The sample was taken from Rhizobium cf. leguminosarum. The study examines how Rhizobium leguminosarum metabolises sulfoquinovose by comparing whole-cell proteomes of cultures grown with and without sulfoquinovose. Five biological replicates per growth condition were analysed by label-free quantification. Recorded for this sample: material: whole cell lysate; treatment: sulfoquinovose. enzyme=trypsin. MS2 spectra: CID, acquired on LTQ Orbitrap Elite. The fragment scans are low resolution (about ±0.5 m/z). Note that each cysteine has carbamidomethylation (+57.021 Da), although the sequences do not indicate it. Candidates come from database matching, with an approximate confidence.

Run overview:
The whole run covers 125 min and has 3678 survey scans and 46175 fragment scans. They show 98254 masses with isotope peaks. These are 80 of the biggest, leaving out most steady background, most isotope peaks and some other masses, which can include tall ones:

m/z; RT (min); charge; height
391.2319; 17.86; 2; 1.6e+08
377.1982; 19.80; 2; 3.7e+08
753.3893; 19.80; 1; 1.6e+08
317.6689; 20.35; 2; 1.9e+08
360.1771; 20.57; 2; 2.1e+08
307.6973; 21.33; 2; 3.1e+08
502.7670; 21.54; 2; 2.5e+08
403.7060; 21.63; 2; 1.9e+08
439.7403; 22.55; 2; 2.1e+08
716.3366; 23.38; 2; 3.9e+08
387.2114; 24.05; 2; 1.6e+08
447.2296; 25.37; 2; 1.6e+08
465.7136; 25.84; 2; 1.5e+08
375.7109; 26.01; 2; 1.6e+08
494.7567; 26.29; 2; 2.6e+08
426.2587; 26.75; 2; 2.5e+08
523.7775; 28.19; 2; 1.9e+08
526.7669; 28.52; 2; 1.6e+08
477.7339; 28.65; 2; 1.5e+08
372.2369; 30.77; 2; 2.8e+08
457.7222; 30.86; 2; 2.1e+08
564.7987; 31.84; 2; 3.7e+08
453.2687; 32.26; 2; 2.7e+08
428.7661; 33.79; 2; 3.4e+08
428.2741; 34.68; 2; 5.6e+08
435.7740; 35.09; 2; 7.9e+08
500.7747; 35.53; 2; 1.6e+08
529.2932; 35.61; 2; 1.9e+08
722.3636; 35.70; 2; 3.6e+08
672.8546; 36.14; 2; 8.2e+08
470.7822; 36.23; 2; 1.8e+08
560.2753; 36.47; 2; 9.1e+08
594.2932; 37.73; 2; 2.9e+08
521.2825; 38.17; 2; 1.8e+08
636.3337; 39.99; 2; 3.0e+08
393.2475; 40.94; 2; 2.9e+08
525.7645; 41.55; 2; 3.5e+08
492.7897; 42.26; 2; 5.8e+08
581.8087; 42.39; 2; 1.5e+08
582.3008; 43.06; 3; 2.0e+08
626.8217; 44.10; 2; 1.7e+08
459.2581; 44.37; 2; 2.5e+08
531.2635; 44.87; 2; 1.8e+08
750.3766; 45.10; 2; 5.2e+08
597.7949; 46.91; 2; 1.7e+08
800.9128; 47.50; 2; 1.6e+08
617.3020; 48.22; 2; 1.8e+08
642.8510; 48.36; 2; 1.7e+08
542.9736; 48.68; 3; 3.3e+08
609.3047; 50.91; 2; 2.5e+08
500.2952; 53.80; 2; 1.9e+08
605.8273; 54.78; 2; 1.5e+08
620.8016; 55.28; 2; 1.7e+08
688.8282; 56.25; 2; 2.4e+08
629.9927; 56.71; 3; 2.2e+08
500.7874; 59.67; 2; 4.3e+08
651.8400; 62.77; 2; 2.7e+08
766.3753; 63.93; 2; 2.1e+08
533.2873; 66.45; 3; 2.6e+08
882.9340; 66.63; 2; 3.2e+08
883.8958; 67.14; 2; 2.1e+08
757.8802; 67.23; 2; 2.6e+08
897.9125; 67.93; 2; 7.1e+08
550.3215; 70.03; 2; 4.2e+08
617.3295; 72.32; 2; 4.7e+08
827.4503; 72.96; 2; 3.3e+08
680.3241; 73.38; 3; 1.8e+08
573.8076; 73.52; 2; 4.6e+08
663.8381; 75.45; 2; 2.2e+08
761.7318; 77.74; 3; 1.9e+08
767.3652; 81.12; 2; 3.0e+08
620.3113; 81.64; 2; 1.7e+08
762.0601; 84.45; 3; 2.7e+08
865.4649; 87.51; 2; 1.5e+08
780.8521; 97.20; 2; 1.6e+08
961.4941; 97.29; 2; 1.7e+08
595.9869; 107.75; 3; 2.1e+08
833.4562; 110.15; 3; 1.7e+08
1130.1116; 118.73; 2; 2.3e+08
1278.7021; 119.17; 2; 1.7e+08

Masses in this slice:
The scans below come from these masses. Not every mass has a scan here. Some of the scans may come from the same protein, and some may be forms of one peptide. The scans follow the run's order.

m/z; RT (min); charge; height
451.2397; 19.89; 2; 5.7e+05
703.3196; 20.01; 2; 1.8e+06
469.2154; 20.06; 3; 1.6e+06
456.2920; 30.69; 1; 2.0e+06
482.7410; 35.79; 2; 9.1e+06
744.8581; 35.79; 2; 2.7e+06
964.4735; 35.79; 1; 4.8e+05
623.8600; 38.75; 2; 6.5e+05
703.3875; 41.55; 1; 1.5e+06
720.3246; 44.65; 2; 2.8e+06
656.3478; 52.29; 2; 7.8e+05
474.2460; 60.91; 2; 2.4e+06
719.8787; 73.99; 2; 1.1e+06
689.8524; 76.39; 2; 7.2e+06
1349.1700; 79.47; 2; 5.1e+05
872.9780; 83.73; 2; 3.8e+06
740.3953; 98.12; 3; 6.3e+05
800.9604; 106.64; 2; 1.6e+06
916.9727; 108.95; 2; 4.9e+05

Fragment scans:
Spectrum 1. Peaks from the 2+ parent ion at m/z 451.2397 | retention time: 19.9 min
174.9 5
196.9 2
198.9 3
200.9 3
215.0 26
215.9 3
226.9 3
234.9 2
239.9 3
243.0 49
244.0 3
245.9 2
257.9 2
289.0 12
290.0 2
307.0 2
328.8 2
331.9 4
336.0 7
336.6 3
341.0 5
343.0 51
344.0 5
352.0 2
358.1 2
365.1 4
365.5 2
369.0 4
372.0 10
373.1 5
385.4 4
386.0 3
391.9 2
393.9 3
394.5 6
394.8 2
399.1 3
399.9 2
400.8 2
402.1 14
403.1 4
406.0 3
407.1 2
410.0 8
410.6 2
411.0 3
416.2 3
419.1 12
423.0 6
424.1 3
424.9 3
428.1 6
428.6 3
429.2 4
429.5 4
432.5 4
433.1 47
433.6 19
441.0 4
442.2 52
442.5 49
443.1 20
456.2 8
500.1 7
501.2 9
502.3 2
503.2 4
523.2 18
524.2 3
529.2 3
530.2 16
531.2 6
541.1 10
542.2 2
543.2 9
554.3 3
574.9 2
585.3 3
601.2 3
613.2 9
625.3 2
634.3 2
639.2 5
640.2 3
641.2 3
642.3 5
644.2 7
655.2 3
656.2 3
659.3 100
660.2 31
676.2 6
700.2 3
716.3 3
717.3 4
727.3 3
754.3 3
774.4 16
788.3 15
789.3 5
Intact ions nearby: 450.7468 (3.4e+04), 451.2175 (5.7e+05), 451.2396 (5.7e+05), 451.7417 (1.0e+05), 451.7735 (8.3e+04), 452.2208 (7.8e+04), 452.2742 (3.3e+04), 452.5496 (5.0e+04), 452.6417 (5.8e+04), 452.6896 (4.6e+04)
Best candidate: IEEQINR
Conf.: 98%
Annotation:
a2: 215.0
b2: 243.0
y2: 289.0
b3: 372.0
y3: 402.1
y3 isotope: 403.1
precursor-H2O²⁺: 442.2
b4: 500.1
y4: 530.2
y4 isotope: 531.2
b5: 613.2
y5-H2O: 641.2
y5: 659.3
y5 isotope: 660.2
b6: 727.3
y6: 788.3
y6 isotope: 789.3

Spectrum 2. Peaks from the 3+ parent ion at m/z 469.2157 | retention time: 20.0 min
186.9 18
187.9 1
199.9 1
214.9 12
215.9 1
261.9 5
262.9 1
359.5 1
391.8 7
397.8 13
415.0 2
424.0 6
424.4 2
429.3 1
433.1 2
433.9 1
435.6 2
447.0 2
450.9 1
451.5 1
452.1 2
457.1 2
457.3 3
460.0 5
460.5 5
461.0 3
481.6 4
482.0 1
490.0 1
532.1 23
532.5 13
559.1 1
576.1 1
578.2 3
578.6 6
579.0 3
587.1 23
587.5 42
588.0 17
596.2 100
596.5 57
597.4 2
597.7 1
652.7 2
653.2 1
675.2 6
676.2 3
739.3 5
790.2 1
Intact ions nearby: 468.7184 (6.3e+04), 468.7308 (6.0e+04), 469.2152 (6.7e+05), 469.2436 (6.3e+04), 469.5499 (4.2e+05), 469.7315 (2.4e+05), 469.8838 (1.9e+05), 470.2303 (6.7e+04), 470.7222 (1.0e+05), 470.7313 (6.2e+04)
Best candidate: TLQTDEGAHYDR
Conf.: 99%
Annotation:
b2: 214.9
y7²⁺: 424.4
y8²⁺: 481.6
y9²⁺: 532.1
y10-H2O²⁺: 587.5
y10²⁺: 596.2

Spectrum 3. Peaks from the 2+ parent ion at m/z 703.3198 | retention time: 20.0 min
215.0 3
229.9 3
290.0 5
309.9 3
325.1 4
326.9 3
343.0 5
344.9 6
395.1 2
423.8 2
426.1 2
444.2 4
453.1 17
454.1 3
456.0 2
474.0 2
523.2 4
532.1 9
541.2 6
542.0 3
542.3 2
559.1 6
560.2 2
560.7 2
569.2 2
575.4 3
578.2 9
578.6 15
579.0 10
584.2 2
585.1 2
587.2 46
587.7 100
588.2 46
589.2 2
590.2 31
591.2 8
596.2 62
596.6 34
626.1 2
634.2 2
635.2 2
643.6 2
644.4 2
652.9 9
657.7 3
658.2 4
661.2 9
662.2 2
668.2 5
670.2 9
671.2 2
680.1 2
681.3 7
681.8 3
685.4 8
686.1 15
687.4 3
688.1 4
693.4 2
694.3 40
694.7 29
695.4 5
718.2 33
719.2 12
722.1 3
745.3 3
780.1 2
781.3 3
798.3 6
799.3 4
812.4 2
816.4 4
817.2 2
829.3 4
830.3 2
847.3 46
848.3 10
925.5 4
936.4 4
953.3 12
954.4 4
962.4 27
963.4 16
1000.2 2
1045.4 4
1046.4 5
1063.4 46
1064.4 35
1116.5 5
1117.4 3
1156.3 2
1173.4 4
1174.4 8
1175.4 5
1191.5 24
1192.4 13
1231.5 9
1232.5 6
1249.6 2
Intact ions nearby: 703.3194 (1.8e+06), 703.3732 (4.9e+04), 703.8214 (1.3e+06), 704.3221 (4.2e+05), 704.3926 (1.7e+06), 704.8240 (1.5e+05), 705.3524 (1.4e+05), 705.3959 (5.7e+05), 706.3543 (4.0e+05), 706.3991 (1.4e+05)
Same neutral mass as scan 2, in a different charge state and at about the same time. Shared peaks include scan 2's b2, y9²⁺ and y10²⁺.
Best candidate: TLQTDEGAHYDR
Conf.: 99%
Annotation:
b2: 215.0
b3-H2O: 325.1
b4-H2O: 426.1
b4: 444.2
y3: 453.1
y3 isotope: 454.1
y9²⁺: 532.1
b5-H2O: 541.2
b5: 559.1
b5 isotope: 560.2
y10-H2O²⁺: 587.2
y4: 590.2
y4 isotope: 591.2
y10²⁺: 596.2
y11²⁺: 652.9
y5: 661.2
y5 isotope: 662.2
b6-H2O: 670.2
precursor-H2O²⁺: 694.3
y6: 718.2
y6 isotope: 719.2
b7: 745.3
b8-H2O: 798.3
b8: 816.4
b8 isotope: 817.2
y7-H2O: 829.3
y7: 847.3
y7 isotope: 848.3
b9-NH3: 936.4
b9: 953.3
b9 isotope: 954.4
y8: 962.4
y8 isotope: 963.4
y9-H2O: 1045.4
y9-NH3: 1046.4
y9: 1063.4
y9 isotope: 1064.4
b10: 1116.5
b10 isotope: 1117.4
y10-H2O: 1173.4
y10-NH3: 1174.4
y10-NH3 isotope: 1175.4
y10: 1191.5
y10 isotope: 1192.4
b11: 1231.5
b11 isotope: 1232.5

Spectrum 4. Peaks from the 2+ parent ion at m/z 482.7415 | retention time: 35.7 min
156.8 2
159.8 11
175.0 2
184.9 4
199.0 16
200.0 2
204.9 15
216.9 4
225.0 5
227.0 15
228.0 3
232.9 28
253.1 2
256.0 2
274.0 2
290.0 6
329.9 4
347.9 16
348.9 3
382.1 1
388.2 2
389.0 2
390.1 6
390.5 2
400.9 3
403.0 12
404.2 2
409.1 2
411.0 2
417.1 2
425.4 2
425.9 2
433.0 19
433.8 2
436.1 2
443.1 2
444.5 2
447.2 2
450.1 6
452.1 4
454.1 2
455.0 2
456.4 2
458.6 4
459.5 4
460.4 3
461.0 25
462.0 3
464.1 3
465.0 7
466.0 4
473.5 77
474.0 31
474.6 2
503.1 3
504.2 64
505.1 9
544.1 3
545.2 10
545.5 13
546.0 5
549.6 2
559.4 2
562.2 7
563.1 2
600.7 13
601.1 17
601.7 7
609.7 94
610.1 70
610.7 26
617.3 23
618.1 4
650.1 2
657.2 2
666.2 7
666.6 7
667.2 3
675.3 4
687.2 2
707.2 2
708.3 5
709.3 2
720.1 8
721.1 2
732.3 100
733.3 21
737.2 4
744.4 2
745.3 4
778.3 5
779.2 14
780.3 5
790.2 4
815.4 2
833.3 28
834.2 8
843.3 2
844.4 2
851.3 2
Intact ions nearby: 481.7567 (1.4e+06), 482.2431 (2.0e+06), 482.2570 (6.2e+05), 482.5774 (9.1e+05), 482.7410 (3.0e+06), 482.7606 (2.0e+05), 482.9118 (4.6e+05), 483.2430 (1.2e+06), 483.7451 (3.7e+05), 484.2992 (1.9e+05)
Best candidate: MTDITLDR
Conf.: 99%
Annotation:
y1: 175.0
a2: 204.9
b2: 232.9
y2: 290.0
b3: 347.9
y3: 403.0
y3 isotope: 404.2
a4: 433.0
b4-H2O: 443.1
b4: 461.0
b4 isotope: 462.0
precursor-H2O²⁺: 473.5
y4: 504.2
y4 isotope: 505.1
b5-H2O: 544.1
b5: 562.2
b5 isotope: 563.1
y5: 617.3
y5 isotope: 618.1
b6: 675.3
y6: 732.3
y6 isotope: 733.3
b7: 790.2
y7: 833.3
y7 isotope: 834.2

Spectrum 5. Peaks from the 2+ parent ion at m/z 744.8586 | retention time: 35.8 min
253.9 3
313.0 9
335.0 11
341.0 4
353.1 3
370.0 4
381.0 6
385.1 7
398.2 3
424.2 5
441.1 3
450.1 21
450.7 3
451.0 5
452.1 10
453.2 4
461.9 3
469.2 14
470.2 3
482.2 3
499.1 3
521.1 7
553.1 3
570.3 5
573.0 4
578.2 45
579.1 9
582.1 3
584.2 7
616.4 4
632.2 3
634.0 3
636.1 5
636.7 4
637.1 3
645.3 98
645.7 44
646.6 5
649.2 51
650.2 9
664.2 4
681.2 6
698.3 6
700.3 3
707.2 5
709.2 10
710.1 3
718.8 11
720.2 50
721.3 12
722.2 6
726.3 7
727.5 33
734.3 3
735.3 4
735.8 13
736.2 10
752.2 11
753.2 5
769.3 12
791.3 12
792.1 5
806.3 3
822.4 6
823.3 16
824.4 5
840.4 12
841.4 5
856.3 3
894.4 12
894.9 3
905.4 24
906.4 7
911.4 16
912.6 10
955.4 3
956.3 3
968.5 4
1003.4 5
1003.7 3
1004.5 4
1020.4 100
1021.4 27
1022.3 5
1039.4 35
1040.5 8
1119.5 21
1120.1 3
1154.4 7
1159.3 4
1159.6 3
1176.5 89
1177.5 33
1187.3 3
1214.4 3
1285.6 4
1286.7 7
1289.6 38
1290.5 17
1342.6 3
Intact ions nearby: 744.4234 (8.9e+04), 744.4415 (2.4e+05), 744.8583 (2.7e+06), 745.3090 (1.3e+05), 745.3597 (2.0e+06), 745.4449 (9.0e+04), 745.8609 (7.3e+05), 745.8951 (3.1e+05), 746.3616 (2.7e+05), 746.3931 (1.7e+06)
Best candidate: AQIGVDNAAAGADMGK
Conf.: 99%
Annotation:
b3: 313.0
y3: 335.0
b4-NH3: 353.1
y4: 450.1
b5-NH3: 452.1
b5: 469.2
b5 isotope: 470.2
y6: 578.2
y6 isotope: 579.1
b6: 584.2
y7-NH3: 632.2
y14²⁺: 645.3
y7: 649.2
y7 isotope: 650.2
b7-NH3: 681.2
b7: 698.3
y15²⁺: 709.2
y8: 720.2
y8 isotope: 721.3
precursor-H2O²⁺: 735.8
b8-NH3: 752.2
b8-NH3 isotope: 753.2
b8: 769.3
y9: 791.3
y9 isotope: 792.1
b9-H2O: 822.4
b9-NH3: 823.3
b9-NH3 isotope: 824.4
b9: 840.4
b9 isotope: 841.4
b10-NH3: 894.4
y10: 905.4
y10 isotope: 906.4
b10: 911.4
b10 isotope: 912.6
b11: 968.5
y11-NH3: 1003.4
y11: 1020.4
y11 isotope: 1021.4
b12: 1039.4
b12 isotope: 1040.5
y12: 1119.5
b13: 1154.4
y13: 1176.5
y13 isotope: 1177.5
b14: 1285.6
y14: 1289.6
y14 isotope: 1290.5
b15: 1342.6

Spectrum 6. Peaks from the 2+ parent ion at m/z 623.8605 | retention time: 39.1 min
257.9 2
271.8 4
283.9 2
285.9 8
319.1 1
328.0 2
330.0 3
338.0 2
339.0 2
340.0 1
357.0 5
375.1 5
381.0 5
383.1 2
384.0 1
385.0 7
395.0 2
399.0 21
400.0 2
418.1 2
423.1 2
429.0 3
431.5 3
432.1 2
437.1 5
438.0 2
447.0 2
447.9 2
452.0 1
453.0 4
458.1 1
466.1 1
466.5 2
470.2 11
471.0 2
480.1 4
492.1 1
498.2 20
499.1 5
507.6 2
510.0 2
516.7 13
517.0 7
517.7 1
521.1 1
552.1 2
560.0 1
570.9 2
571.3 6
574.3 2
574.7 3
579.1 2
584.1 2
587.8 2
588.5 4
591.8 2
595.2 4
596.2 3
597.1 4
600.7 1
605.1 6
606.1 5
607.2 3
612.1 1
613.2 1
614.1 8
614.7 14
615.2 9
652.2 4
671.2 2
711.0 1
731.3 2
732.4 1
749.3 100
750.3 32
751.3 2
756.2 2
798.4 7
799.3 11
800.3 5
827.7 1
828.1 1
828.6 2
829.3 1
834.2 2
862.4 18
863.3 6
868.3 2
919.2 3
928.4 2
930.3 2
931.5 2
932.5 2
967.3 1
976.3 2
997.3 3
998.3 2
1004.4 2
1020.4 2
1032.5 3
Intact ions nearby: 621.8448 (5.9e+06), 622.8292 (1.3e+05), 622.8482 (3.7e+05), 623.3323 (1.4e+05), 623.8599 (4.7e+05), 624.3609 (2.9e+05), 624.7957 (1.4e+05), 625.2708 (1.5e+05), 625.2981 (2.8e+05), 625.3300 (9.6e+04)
Best candidate: VDGLLPPHVTAK
Conf.: 99%
Annotation:
b4: 385.0
a5: 470.2
b5: 498.2
b5 isotope: 499.1
y10²⁺: 516.7
b6: 595.2
precursor-H2O²⁺: 614.7
y6: 652.2
y7-H2O: 731.3
y7-H2O isotope: 732.4
y7: 749.3
y7 isotope: 750.3
y8: 862.4
y8 isotope: 863.3
y10: 1032.5

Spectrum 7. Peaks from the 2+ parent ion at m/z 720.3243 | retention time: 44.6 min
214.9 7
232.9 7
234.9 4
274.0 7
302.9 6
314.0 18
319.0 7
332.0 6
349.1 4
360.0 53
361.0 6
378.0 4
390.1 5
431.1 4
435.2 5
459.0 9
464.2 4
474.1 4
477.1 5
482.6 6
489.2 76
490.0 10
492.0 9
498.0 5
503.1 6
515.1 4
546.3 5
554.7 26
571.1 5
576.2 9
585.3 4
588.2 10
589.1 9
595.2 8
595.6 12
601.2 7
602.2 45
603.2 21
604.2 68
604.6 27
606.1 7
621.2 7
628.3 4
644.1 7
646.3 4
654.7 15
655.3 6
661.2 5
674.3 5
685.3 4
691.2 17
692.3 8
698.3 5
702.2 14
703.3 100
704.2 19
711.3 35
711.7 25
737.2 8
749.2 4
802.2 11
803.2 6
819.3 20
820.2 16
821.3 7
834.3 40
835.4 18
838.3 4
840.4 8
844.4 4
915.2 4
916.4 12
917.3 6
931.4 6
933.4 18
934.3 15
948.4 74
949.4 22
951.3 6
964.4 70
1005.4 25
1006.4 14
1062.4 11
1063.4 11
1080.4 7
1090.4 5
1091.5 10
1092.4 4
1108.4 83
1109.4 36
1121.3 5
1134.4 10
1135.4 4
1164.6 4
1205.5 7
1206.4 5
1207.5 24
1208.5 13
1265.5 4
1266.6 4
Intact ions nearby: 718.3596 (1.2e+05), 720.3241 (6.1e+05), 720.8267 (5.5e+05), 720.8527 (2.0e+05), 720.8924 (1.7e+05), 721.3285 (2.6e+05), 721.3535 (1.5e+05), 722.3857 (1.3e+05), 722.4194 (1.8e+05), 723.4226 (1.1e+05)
Best candidate: MTVCNMTIEGGAR
Conf.: 99%
Annotation:
b3-H2O: 314.0
b3: 332.0
y4: 360.0
y4 isotope: 361.0
a4: 464.2
b4-H2O: 474.1
y5: 489.2
y5 isotope: 490.0
b4: 492.0
y10²⁺: 554.7
y6-NH3: 585.3
b5-H2O: 588.2
y11-H2O²⁺: 595.2
y6: 602.2
y6 isotope: 603.2
y11²⁺: 604.2
b5: 606.1
y12²⁺: 654.7
y7-H2O: 685.3
y7: 703.3
y7 isotope: 704.2
precursor-H2O²⁺: 711.3
b6: 737.2
y8: 834.3
y8 isotope: 835.4
b7: 838.3
y9-NH3: 931.4
b8-H2O: 933.4
y9: 948.4
y9 isotope: 949.4
b8: 951.3
b9-H2O: 1062.4
b9-NH3: 1063.4
b9: 1080.4
y10-H2O: 1090.4
y10-NH3: 1091.5
y10-NH3 isotope: 1092.4
y10: 1108.4
y10 isotope: 1109.4
y11: 1207.5
y11 isotope: 1208.5
b12: 1265.5
b12 isotope: 1266.6

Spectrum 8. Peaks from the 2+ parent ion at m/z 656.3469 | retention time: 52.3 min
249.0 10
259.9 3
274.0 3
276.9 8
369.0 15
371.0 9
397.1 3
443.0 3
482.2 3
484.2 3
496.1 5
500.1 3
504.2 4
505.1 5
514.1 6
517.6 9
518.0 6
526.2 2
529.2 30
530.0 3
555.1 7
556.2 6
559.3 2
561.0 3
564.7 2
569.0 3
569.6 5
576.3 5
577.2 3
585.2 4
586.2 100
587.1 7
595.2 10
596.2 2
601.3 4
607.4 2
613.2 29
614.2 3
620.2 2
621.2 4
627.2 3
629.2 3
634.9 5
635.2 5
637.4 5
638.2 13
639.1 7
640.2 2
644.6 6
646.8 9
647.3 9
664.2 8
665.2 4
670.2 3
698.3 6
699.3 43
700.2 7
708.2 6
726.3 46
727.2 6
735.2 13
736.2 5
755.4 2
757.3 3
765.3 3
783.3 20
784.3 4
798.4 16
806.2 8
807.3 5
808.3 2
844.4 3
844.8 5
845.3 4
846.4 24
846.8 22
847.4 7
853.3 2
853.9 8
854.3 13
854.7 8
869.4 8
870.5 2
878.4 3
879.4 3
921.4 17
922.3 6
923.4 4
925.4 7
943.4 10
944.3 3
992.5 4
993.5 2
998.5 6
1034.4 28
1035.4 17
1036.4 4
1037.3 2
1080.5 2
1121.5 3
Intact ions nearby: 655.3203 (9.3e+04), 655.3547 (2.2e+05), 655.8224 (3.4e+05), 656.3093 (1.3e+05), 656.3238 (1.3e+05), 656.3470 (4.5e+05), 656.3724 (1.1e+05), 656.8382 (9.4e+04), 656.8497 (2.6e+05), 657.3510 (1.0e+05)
Best candidate: EAIEAVIGPEAGR
Conf.: 99%
Annotation:
b4: 443.0
b5-H2O: 496.1
b5: 514.1
y5: 529.2
y5 isotope: 530.0
y6: 586.2
y6 isotope: 587.1
b6-H2O: 595.2
b6-H2O isotope: 596.2
b6: 613.2
b6 isotope: 614.2
precursor-H2O²⁺: 647.3
y7: 699.3
y7 isotope: 700.2
b7-H2O: 708.2
b7: 726.3
b7 isotope: 727.2
b8-H2O: 765.3
b8: 783.3
b8 isotope: 784.3
y8: 798.4
y9: 869.4
y9 isotope: 870.5
y10: 998.5
b11: 1080.5

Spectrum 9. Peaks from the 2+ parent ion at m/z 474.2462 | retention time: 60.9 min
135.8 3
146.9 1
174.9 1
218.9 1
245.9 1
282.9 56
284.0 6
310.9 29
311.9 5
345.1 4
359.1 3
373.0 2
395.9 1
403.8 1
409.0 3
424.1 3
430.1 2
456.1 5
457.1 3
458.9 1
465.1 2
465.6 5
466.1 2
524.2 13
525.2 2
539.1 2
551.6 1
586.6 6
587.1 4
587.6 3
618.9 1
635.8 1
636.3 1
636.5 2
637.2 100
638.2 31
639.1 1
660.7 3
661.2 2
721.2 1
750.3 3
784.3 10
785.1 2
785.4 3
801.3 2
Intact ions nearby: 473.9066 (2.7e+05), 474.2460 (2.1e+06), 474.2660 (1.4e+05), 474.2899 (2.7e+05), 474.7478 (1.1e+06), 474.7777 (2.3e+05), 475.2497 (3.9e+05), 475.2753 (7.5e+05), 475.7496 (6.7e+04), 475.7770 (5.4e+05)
Best candidate: YFLDYVK
Conf.: 99%
Annotation:
a2: 282.9
b2: 310.9
y3: 409.0
b3: 424.1
y4: 524.2
y4 isotope: 525.2
y5: 637.2
y5 isotope: 638.2
y6: 784.3
y6 isotope: 785.1

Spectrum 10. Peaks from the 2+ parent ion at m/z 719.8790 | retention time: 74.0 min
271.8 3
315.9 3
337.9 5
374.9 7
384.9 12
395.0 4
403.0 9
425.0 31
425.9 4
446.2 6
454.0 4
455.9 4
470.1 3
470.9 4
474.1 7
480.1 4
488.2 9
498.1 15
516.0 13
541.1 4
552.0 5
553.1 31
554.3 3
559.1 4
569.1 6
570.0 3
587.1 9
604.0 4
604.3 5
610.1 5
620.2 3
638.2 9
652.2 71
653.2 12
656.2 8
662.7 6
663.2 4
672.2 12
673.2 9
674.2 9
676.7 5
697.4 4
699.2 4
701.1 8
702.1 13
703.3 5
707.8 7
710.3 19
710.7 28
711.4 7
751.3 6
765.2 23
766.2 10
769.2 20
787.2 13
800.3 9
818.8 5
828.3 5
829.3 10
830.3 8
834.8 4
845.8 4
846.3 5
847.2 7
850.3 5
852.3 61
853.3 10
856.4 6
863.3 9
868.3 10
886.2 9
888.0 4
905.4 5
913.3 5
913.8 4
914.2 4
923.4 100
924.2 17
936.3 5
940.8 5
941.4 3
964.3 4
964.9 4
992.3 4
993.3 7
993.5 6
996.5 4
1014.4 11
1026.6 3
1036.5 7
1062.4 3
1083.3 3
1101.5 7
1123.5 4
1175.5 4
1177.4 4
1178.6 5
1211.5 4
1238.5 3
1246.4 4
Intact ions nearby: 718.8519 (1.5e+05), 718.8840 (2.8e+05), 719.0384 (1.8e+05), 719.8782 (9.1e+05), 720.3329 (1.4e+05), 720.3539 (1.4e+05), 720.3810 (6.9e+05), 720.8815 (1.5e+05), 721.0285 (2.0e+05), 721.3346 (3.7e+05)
Best candidate: ISDSIASIVQSYR
Conf.: 99%
Annotation:
y2: 337.9
a4: 374.9
b4-H2O: 384.9
b4: 403.0
y3: 425.0
y3 isotope: 425.9
a5: 488.2
b5-H2O: 498.1
b5: 516.0
y4: 553.1
a6: 559.1
b6-H2O: 569.1
b6: 587.1
y5: 652.2
y5 isotope: 653.2
b7-H2O: 656.2
b7: 674.2
precursor-H2O²⁺: 710.7
y6: 765.2
y6 isotope: 766.2
b8-H2O: 769.2
b8: 787.2
y7: 852.3
y7 isotope: 853.3
b9-H2O: 868.3
b9: 886.2
y8: 923.4
y8 isotope: 924.2
b10: 1014.4
b11-H2O: 1083.3
b11: 1101.5
y10: 1123.5
y11: 1238.5
b12-H2O: 1246.4

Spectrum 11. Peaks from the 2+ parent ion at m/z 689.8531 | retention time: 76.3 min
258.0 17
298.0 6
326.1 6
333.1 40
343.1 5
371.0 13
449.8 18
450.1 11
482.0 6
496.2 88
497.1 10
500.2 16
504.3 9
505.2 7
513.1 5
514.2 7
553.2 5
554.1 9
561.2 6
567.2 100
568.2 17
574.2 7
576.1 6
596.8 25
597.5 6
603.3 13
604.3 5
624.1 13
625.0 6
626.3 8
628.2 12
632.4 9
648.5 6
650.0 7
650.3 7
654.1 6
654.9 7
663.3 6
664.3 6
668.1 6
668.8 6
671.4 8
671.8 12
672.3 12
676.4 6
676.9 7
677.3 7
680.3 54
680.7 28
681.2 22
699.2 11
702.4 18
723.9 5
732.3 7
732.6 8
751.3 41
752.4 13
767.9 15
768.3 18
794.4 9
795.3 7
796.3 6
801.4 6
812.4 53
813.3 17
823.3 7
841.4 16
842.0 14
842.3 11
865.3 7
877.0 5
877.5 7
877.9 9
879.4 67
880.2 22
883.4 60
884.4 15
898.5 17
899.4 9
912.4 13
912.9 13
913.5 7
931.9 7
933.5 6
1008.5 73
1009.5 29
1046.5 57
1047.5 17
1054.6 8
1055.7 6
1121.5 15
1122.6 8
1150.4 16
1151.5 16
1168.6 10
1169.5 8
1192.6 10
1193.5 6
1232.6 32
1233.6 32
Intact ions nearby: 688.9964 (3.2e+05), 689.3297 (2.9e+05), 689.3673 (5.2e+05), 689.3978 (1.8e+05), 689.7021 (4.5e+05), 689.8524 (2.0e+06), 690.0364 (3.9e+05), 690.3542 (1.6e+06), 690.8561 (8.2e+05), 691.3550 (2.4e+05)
Best candidate: GEALEQAIAYWK
Conf.: 99%
Annotation:
b3: 258.0
y2: 333.1
a4: 343.1
b4: 371.0
y3: 496.2
y3 isotope: 497.1
b5: 500.2
y4: 567.2
y4 isotope: 568.2
y10²⁺: 596.8
b6: 628.2
y5-NH3: 663.3
y5: 680.3
precursor-H2O²⁺: 680.7
b7: 699.2
y6: 751.3
y6 isotope: 752.4
b8-H2O: 794.4
b8: 812.4
b8 isotope: 813.3
b9-H2O: 865.3
y7: 879.4
y7 isotope: 880.2
b9: 883.4
b9 isotope: 884.4
y8: 1008.5
y8 isotope: 1009.5
b10: 1046.5
b10 isotope: 1047.5
y9: 1121.5
y9 isotope: 1122.6
y10: 1192.6
y10 isotope: 1193.5
b11: 1232.6
b11 isotope: 1233.6

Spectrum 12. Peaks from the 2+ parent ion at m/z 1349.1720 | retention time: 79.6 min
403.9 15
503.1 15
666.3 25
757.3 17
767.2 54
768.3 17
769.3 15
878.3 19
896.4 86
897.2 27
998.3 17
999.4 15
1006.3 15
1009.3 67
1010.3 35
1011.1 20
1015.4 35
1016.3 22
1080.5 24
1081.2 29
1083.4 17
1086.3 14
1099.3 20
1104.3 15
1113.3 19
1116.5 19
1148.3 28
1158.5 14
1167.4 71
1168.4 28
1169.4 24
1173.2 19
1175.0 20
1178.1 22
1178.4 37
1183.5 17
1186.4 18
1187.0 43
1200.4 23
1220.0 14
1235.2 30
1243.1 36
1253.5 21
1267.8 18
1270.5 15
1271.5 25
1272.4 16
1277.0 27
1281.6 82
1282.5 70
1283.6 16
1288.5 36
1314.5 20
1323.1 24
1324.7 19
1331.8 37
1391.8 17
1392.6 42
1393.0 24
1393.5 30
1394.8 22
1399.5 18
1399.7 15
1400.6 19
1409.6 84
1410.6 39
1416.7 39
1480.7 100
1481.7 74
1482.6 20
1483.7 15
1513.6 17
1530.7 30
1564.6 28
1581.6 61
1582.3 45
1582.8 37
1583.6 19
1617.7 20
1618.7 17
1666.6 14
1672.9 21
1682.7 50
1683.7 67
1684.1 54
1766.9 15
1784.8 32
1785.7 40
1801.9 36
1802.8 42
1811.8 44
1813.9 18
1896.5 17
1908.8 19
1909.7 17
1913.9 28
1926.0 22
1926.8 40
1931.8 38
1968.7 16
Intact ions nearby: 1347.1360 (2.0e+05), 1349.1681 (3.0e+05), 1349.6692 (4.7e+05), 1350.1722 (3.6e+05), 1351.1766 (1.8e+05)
Best candidate: LVIFNANNETTAQNSAIETYVQEK
Conf.: 99%
Annotation:
y4: 503.1
y5: 666.3
y6: 767.2
y6 isotope: 768.3
y7: 896.4
y7 isotope: 897.2
b9-NH3: 998.3
y8: 1009.3
y8 isotope: 1010.3
b9: 1015.4
b9 isotope: 1016.3
y9: 1080.5
b10: 1116.5
y10: 1167.4
y10 isotope: 1168.4
y21²⁺: 1187.0
y22²⁺: 1243.1
b12-H2O: 1270.5
b12-NH3: 1271.5
b12-NH3 isotope: 1272.4
y11: 1281.6
y11 isotope: 1282.5
b12: 1288.5
y12: 1409.6
y12 isotope: 1410.6
b13: 1416.7
y13: 1480.7
y13 isotope: 1481.7
b14-NH3: 1513.6
b14: 1530.7
y14-NH3: 1564.6
y14: 1581.6
b15: 1617.7
b15 isotope: 1618.7
y15: 1682.7
b17-NH3: 1784.8
b17-NH3 isotope: 1785.7
b17: 1801.9
b17 isotope: 1802.8
y16: 1811.8
y17-NH3: 1908.8
y17-NH3 isotope: 1909.7
b18-NH3: 1913.9

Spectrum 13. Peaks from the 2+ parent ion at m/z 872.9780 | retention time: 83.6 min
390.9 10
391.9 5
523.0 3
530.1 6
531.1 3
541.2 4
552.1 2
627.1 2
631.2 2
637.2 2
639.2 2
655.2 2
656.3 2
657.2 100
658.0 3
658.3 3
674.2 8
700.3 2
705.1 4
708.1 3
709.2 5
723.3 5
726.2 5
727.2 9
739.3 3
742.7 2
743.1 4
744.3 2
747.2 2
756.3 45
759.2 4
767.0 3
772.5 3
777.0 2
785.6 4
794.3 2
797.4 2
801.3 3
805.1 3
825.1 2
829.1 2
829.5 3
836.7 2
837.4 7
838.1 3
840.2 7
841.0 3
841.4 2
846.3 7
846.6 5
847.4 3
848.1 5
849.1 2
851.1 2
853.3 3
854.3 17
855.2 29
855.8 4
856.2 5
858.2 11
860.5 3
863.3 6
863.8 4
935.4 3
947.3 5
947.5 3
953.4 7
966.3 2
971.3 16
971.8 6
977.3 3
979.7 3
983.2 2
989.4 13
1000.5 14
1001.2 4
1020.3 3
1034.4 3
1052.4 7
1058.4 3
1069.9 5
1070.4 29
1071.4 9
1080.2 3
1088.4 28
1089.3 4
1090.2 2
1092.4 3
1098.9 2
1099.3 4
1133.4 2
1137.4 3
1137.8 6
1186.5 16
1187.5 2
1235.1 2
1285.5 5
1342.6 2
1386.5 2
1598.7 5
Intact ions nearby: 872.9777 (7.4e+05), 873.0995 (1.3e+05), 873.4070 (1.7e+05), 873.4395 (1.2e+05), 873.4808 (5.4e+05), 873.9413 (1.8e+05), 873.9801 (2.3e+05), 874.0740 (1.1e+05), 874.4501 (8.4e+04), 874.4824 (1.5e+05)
Best candidate: TVASTVDAMIVPGSGLVK
Conf.: 99%
Annotation:
b6-H2O: 541.2
y7: 657.2
y7 isotope: 658.0
b7: 674.2
b8-H2O: 727.2
y8-NH3: 739.3
y8: 756.3
b9-H2O: 858.2
b10-H2O: 971.3
b10: 989.4
y10: 1000.5
b11-H2O: 1070.4
y11: 1071.4
b11: 1088.4
b11 isotope: 1089.3
y12: 1186.5
y12 isotope: 1187.5
y13: 1285.5
b17: 1598.7

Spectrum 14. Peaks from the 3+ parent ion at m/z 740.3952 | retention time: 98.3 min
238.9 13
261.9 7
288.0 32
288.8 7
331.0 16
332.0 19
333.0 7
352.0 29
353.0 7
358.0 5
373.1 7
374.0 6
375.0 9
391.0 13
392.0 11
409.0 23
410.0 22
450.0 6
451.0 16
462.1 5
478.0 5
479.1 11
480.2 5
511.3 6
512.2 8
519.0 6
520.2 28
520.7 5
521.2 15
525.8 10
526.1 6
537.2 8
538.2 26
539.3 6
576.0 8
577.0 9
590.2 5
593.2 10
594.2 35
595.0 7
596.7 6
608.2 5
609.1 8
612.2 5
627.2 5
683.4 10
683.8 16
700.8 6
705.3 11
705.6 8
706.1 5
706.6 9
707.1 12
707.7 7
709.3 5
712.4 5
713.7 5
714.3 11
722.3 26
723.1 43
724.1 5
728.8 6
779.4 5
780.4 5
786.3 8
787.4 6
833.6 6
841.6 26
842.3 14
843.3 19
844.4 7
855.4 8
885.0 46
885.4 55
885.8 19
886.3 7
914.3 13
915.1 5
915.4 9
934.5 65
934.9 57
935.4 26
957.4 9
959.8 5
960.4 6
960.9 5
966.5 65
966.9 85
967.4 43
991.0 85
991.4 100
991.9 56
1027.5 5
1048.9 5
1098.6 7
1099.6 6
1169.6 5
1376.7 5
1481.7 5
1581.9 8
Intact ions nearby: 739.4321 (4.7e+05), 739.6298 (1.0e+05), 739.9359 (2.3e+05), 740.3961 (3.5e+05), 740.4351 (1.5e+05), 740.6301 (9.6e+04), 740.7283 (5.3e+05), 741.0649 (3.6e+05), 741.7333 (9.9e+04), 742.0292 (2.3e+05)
Best candidate: THLVSPAMAAAAAIAGHFVDIR
Conf.: 99%
Annotation:
b2: 238.9
y2: 288.0
b3: 352.0
b3 isotope: 353.0
b4: 451.0
b5-H2O: 520.2
b11²⁺: 525.8
b5: 538.2
b5 isotope: 539.3
b13²⁺: 596.7
y6: 786.3
y17²⁺: 841.6
y7: 843.3
y7 isotope: 844.4
y18²⁺: 885.4
y8: 914.3
y19²⁺: 934.5
b20-H2O²⁺: 957.4
b20²⁺: 966.9
y20²⁺: 991.4
y9: 1027.5
y10: 1098.6
y11: 1169.6
b15: 1376.7

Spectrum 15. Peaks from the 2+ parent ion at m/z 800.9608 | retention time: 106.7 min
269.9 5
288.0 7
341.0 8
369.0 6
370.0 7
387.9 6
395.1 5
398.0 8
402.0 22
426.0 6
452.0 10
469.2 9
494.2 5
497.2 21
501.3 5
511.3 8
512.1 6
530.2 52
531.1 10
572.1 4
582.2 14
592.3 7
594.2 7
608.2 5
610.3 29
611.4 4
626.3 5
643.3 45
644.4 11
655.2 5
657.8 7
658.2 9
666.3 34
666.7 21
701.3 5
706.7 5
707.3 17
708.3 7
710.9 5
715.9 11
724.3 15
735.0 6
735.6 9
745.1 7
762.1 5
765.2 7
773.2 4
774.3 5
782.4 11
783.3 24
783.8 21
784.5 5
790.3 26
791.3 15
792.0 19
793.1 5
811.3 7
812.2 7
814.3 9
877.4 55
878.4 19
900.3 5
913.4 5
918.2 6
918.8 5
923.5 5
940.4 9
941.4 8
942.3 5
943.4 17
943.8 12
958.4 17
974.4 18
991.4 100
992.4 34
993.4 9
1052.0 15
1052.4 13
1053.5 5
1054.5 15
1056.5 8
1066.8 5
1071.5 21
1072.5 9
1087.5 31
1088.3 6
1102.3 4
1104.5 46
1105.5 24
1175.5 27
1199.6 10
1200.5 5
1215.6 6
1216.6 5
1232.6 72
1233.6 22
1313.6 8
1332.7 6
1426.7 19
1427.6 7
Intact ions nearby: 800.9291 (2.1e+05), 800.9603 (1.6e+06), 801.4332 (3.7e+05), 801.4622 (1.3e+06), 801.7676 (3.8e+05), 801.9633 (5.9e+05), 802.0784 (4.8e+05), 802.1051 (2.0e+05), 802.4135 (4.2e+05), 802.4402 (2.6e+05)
Best candidate: LGVVGALNSFIQNIR
Conf.: 99%
Annotation:
y2: 288.0
b4: 369.0
y3: 402.0
a6: 469.2
b6: 497.2
y4: 530.2
y4 isotope: 531.1
b7-H2O: 592.3
b7: 610.3
b7 isotope: 611.4
y5: 643.3
y5 isotope: 644.4
y12²⁺: 666.3
b8-NH3: 707.3
b8-NH3 isotope: 708.3
y13²⁺: 715.9
b8: 724.3
a9: 783.3
y6: 790.3
y6 isotope: 791.3
precursor-H2O²⁺: 792.0
b9: 811.3
y7: 877.4
y7 isotope: 878.4
b10-H2O: 940.4
b10: 958.4
y8-NH3: 974.4
y8: 991.4
y8 isotope: 992.4
b11-NH3: 1054.5
b11: 1071.5
b11 isotope: 1072.5
y9: 1104.5
y9 isotope: 1105.5
y10: 1175.5
b12: 1199.6
b12 isotope: 1200.5
y11: 1232.6
y11 isotope: 1233.6
b14: 1426.7
b14 isotope: 1427.6

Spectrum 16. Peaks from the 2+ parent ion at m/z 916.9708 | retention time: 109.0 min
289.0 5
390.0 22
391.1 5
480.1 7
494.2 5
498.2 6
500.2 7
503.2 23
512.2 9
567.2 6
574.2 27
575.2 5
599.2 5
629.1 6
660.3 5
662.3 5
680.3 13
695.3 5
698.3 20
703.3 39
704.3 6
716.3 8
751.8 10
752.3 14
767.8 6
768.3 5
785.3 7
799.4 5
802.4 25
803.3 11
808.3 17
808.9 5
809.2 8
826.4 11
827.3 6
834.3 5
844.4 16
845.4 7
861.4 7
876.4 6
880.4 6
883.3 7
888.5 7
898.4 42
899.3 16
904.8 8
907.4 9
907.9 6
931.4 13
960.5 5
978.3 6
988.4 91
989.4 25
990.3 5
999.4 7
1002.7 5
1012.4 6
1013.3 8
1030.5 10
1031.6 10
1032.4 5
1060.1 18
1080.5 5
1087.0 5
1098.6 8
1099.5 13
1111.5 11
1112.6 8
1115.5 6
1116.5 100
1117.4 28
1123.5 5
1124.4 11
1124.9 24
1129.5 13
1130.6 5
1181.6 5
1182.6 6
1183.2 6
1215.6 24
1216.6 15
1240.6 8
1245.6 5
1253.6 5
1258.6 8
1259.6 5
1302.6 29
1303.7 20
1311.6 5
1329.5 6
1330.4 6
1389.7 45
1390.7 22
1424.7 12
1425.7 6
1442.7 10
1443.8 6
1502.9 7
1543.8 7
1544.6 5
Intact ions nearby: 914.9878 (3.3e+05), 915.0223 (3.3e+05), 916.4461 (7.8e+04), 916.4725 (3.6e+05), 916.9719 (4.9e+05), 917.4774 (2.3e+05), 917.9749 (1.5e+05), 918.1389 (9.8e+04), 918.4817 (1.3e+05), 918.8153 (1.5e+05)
Best candidate: ESLLSSVQGEVEALTGGR isolated at M+1
Conf.: 99%
Annotation:
y3: 289.0
y4: 390.0
y4 isotope: 391.1
y5: 503.2
b5-H2O: 512.2
y6: 574.2
y6 isotope: 575.2
b6-H2O: 599.2
y14²⁺: 695.3
b7-H2O: 698.3
y7: 703.3
y7 isotope: 704.3
b7: 716.3
y15²⁺: 751.8
y8: 802.4
y8 isotope: 803.3
y16²⁺: 808.3
b8-H2O: 826.4
b8: 844.4
b8 isotope: 845.4
b9-H2O: 883.3
precursor-H2O²⁺: 907.4
y9: 931.4
y10: 988.4
y10 isotope: 989.4
b10-H2O: 1012.4
b10: 1030.5
y11-H2O: 1098.6
y11-NH3: 1099.5
b11-H2O: 1111.5
y11: 1116.5
y11 isotope: 1117.4
b11: 1129.5
b11 isotope: 1130.6
y12: 1215.6
y12 isotope: 1216.6
b12-H2O: 1240.6
b12: 1258.6
b12 isotope: 1259.6
y13: 1302.6
y13 isotope: 1303.7
b13-H2O: 1311.6
b13: 1329.5
b13 isotope: 1330.4
y14: 1389.7
y14 isotope: 1390.7
b14-H2O: 1424.7
b14: 1442.7
b14 isotope: 1443.8
y15: 1502.9
b15: 1543.8
b15 isotope: 1544.6

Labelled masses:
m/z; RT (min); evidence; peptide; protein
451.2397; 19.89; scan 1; IEEQINR; Methyl-accepting chemotaxis protein (A0A7M3DVV2)
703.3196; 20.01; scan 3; TLQTDEGAHYDR; leuC
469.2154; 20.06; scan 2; TLQTDEGAHYDR; leuC
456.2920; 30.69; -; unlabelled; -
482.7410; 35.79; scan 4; MTDITLDR; leuC
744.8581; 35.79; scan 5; AQIGVDNAAAGADMGK; Sugar ABC transporter substrate-binding protein (A0A179BN58)
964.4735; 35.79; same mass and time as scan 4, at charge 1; MTDITLDR; leuC
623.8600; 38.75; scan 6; VDGLLPPHVTAK; leuC
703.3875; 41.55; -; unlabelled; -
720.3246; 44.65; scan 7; MTVCNMTIEGGAR; a variant or close relative of leuC
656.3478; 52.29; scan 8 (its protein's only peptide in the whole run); EAIEAVIGPEAGR; AAA domain family protein (A0A2Z4YMX3) (rests on one peptide)
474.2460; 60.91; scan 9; YFLDYVK; Sugar ABC transporter substrate-binding protein (A0A179BN58)
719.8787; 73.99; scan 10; ISDSIASIVQSYR; Methyl-accepting chemotaxis protein (A0A7M3DVV2)
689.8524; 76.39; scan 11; GEALEQAIAYWK; leuC
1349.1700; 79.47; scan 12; LVIFNANNETTAQNSAIETYVQEK; Sugar ABC transporter substrate-binding protein (A0A179BN58)
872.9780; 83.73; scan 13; TVASTVDAMIVPGSGLVK; leuC
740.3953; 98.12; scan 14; THLVSPAMAAAAAIAGHFVDIR; leuC
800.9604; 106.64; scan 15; LGVVGALNSFIQNIR; Sugar ABC transporter substrate-binding protein (A0A179BN58)
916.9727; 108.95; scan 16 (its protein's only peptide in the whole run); ESLLSSVQGEVEALTGGR isolated at M+1; AAA domain family protein (A0A2Z4YMX3) (rests on one peptide)

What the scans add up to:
- Scans 1 and 10: 2 peptides of Methyl-accepting chemotaxis protein (ELH90_14300, A0A7M3DVV2, Rhizobium leguminosarum). These scans cover residues 508-527 of its 625 residues.
- Scans 2, 3, 4, 6, 7, 11, 13 and 14: 7 peptides of 3-isopropylmalate dehydratase large subunit (leuC, B5ZTI5, Rhizobium leguminosarum) or of its close relatives.
- Scans 5, 9, 12 and 15: 4 peptides of Sugar ABC transporter substrate-binding protein (A4U53_25210, A0A179BN58, Rhizobium leguminosarum). These scans cover residues 65-88, 130-152 and 161-175 of its 317 residues.
- Scans 8 and 16: 2 peptides of AAA domain family protein (DLJ82_4868, A0A2Z4YMX3, Rhizobium leguminosarum). These scans cover residues 158-175 and 609-621 of its 875 residues.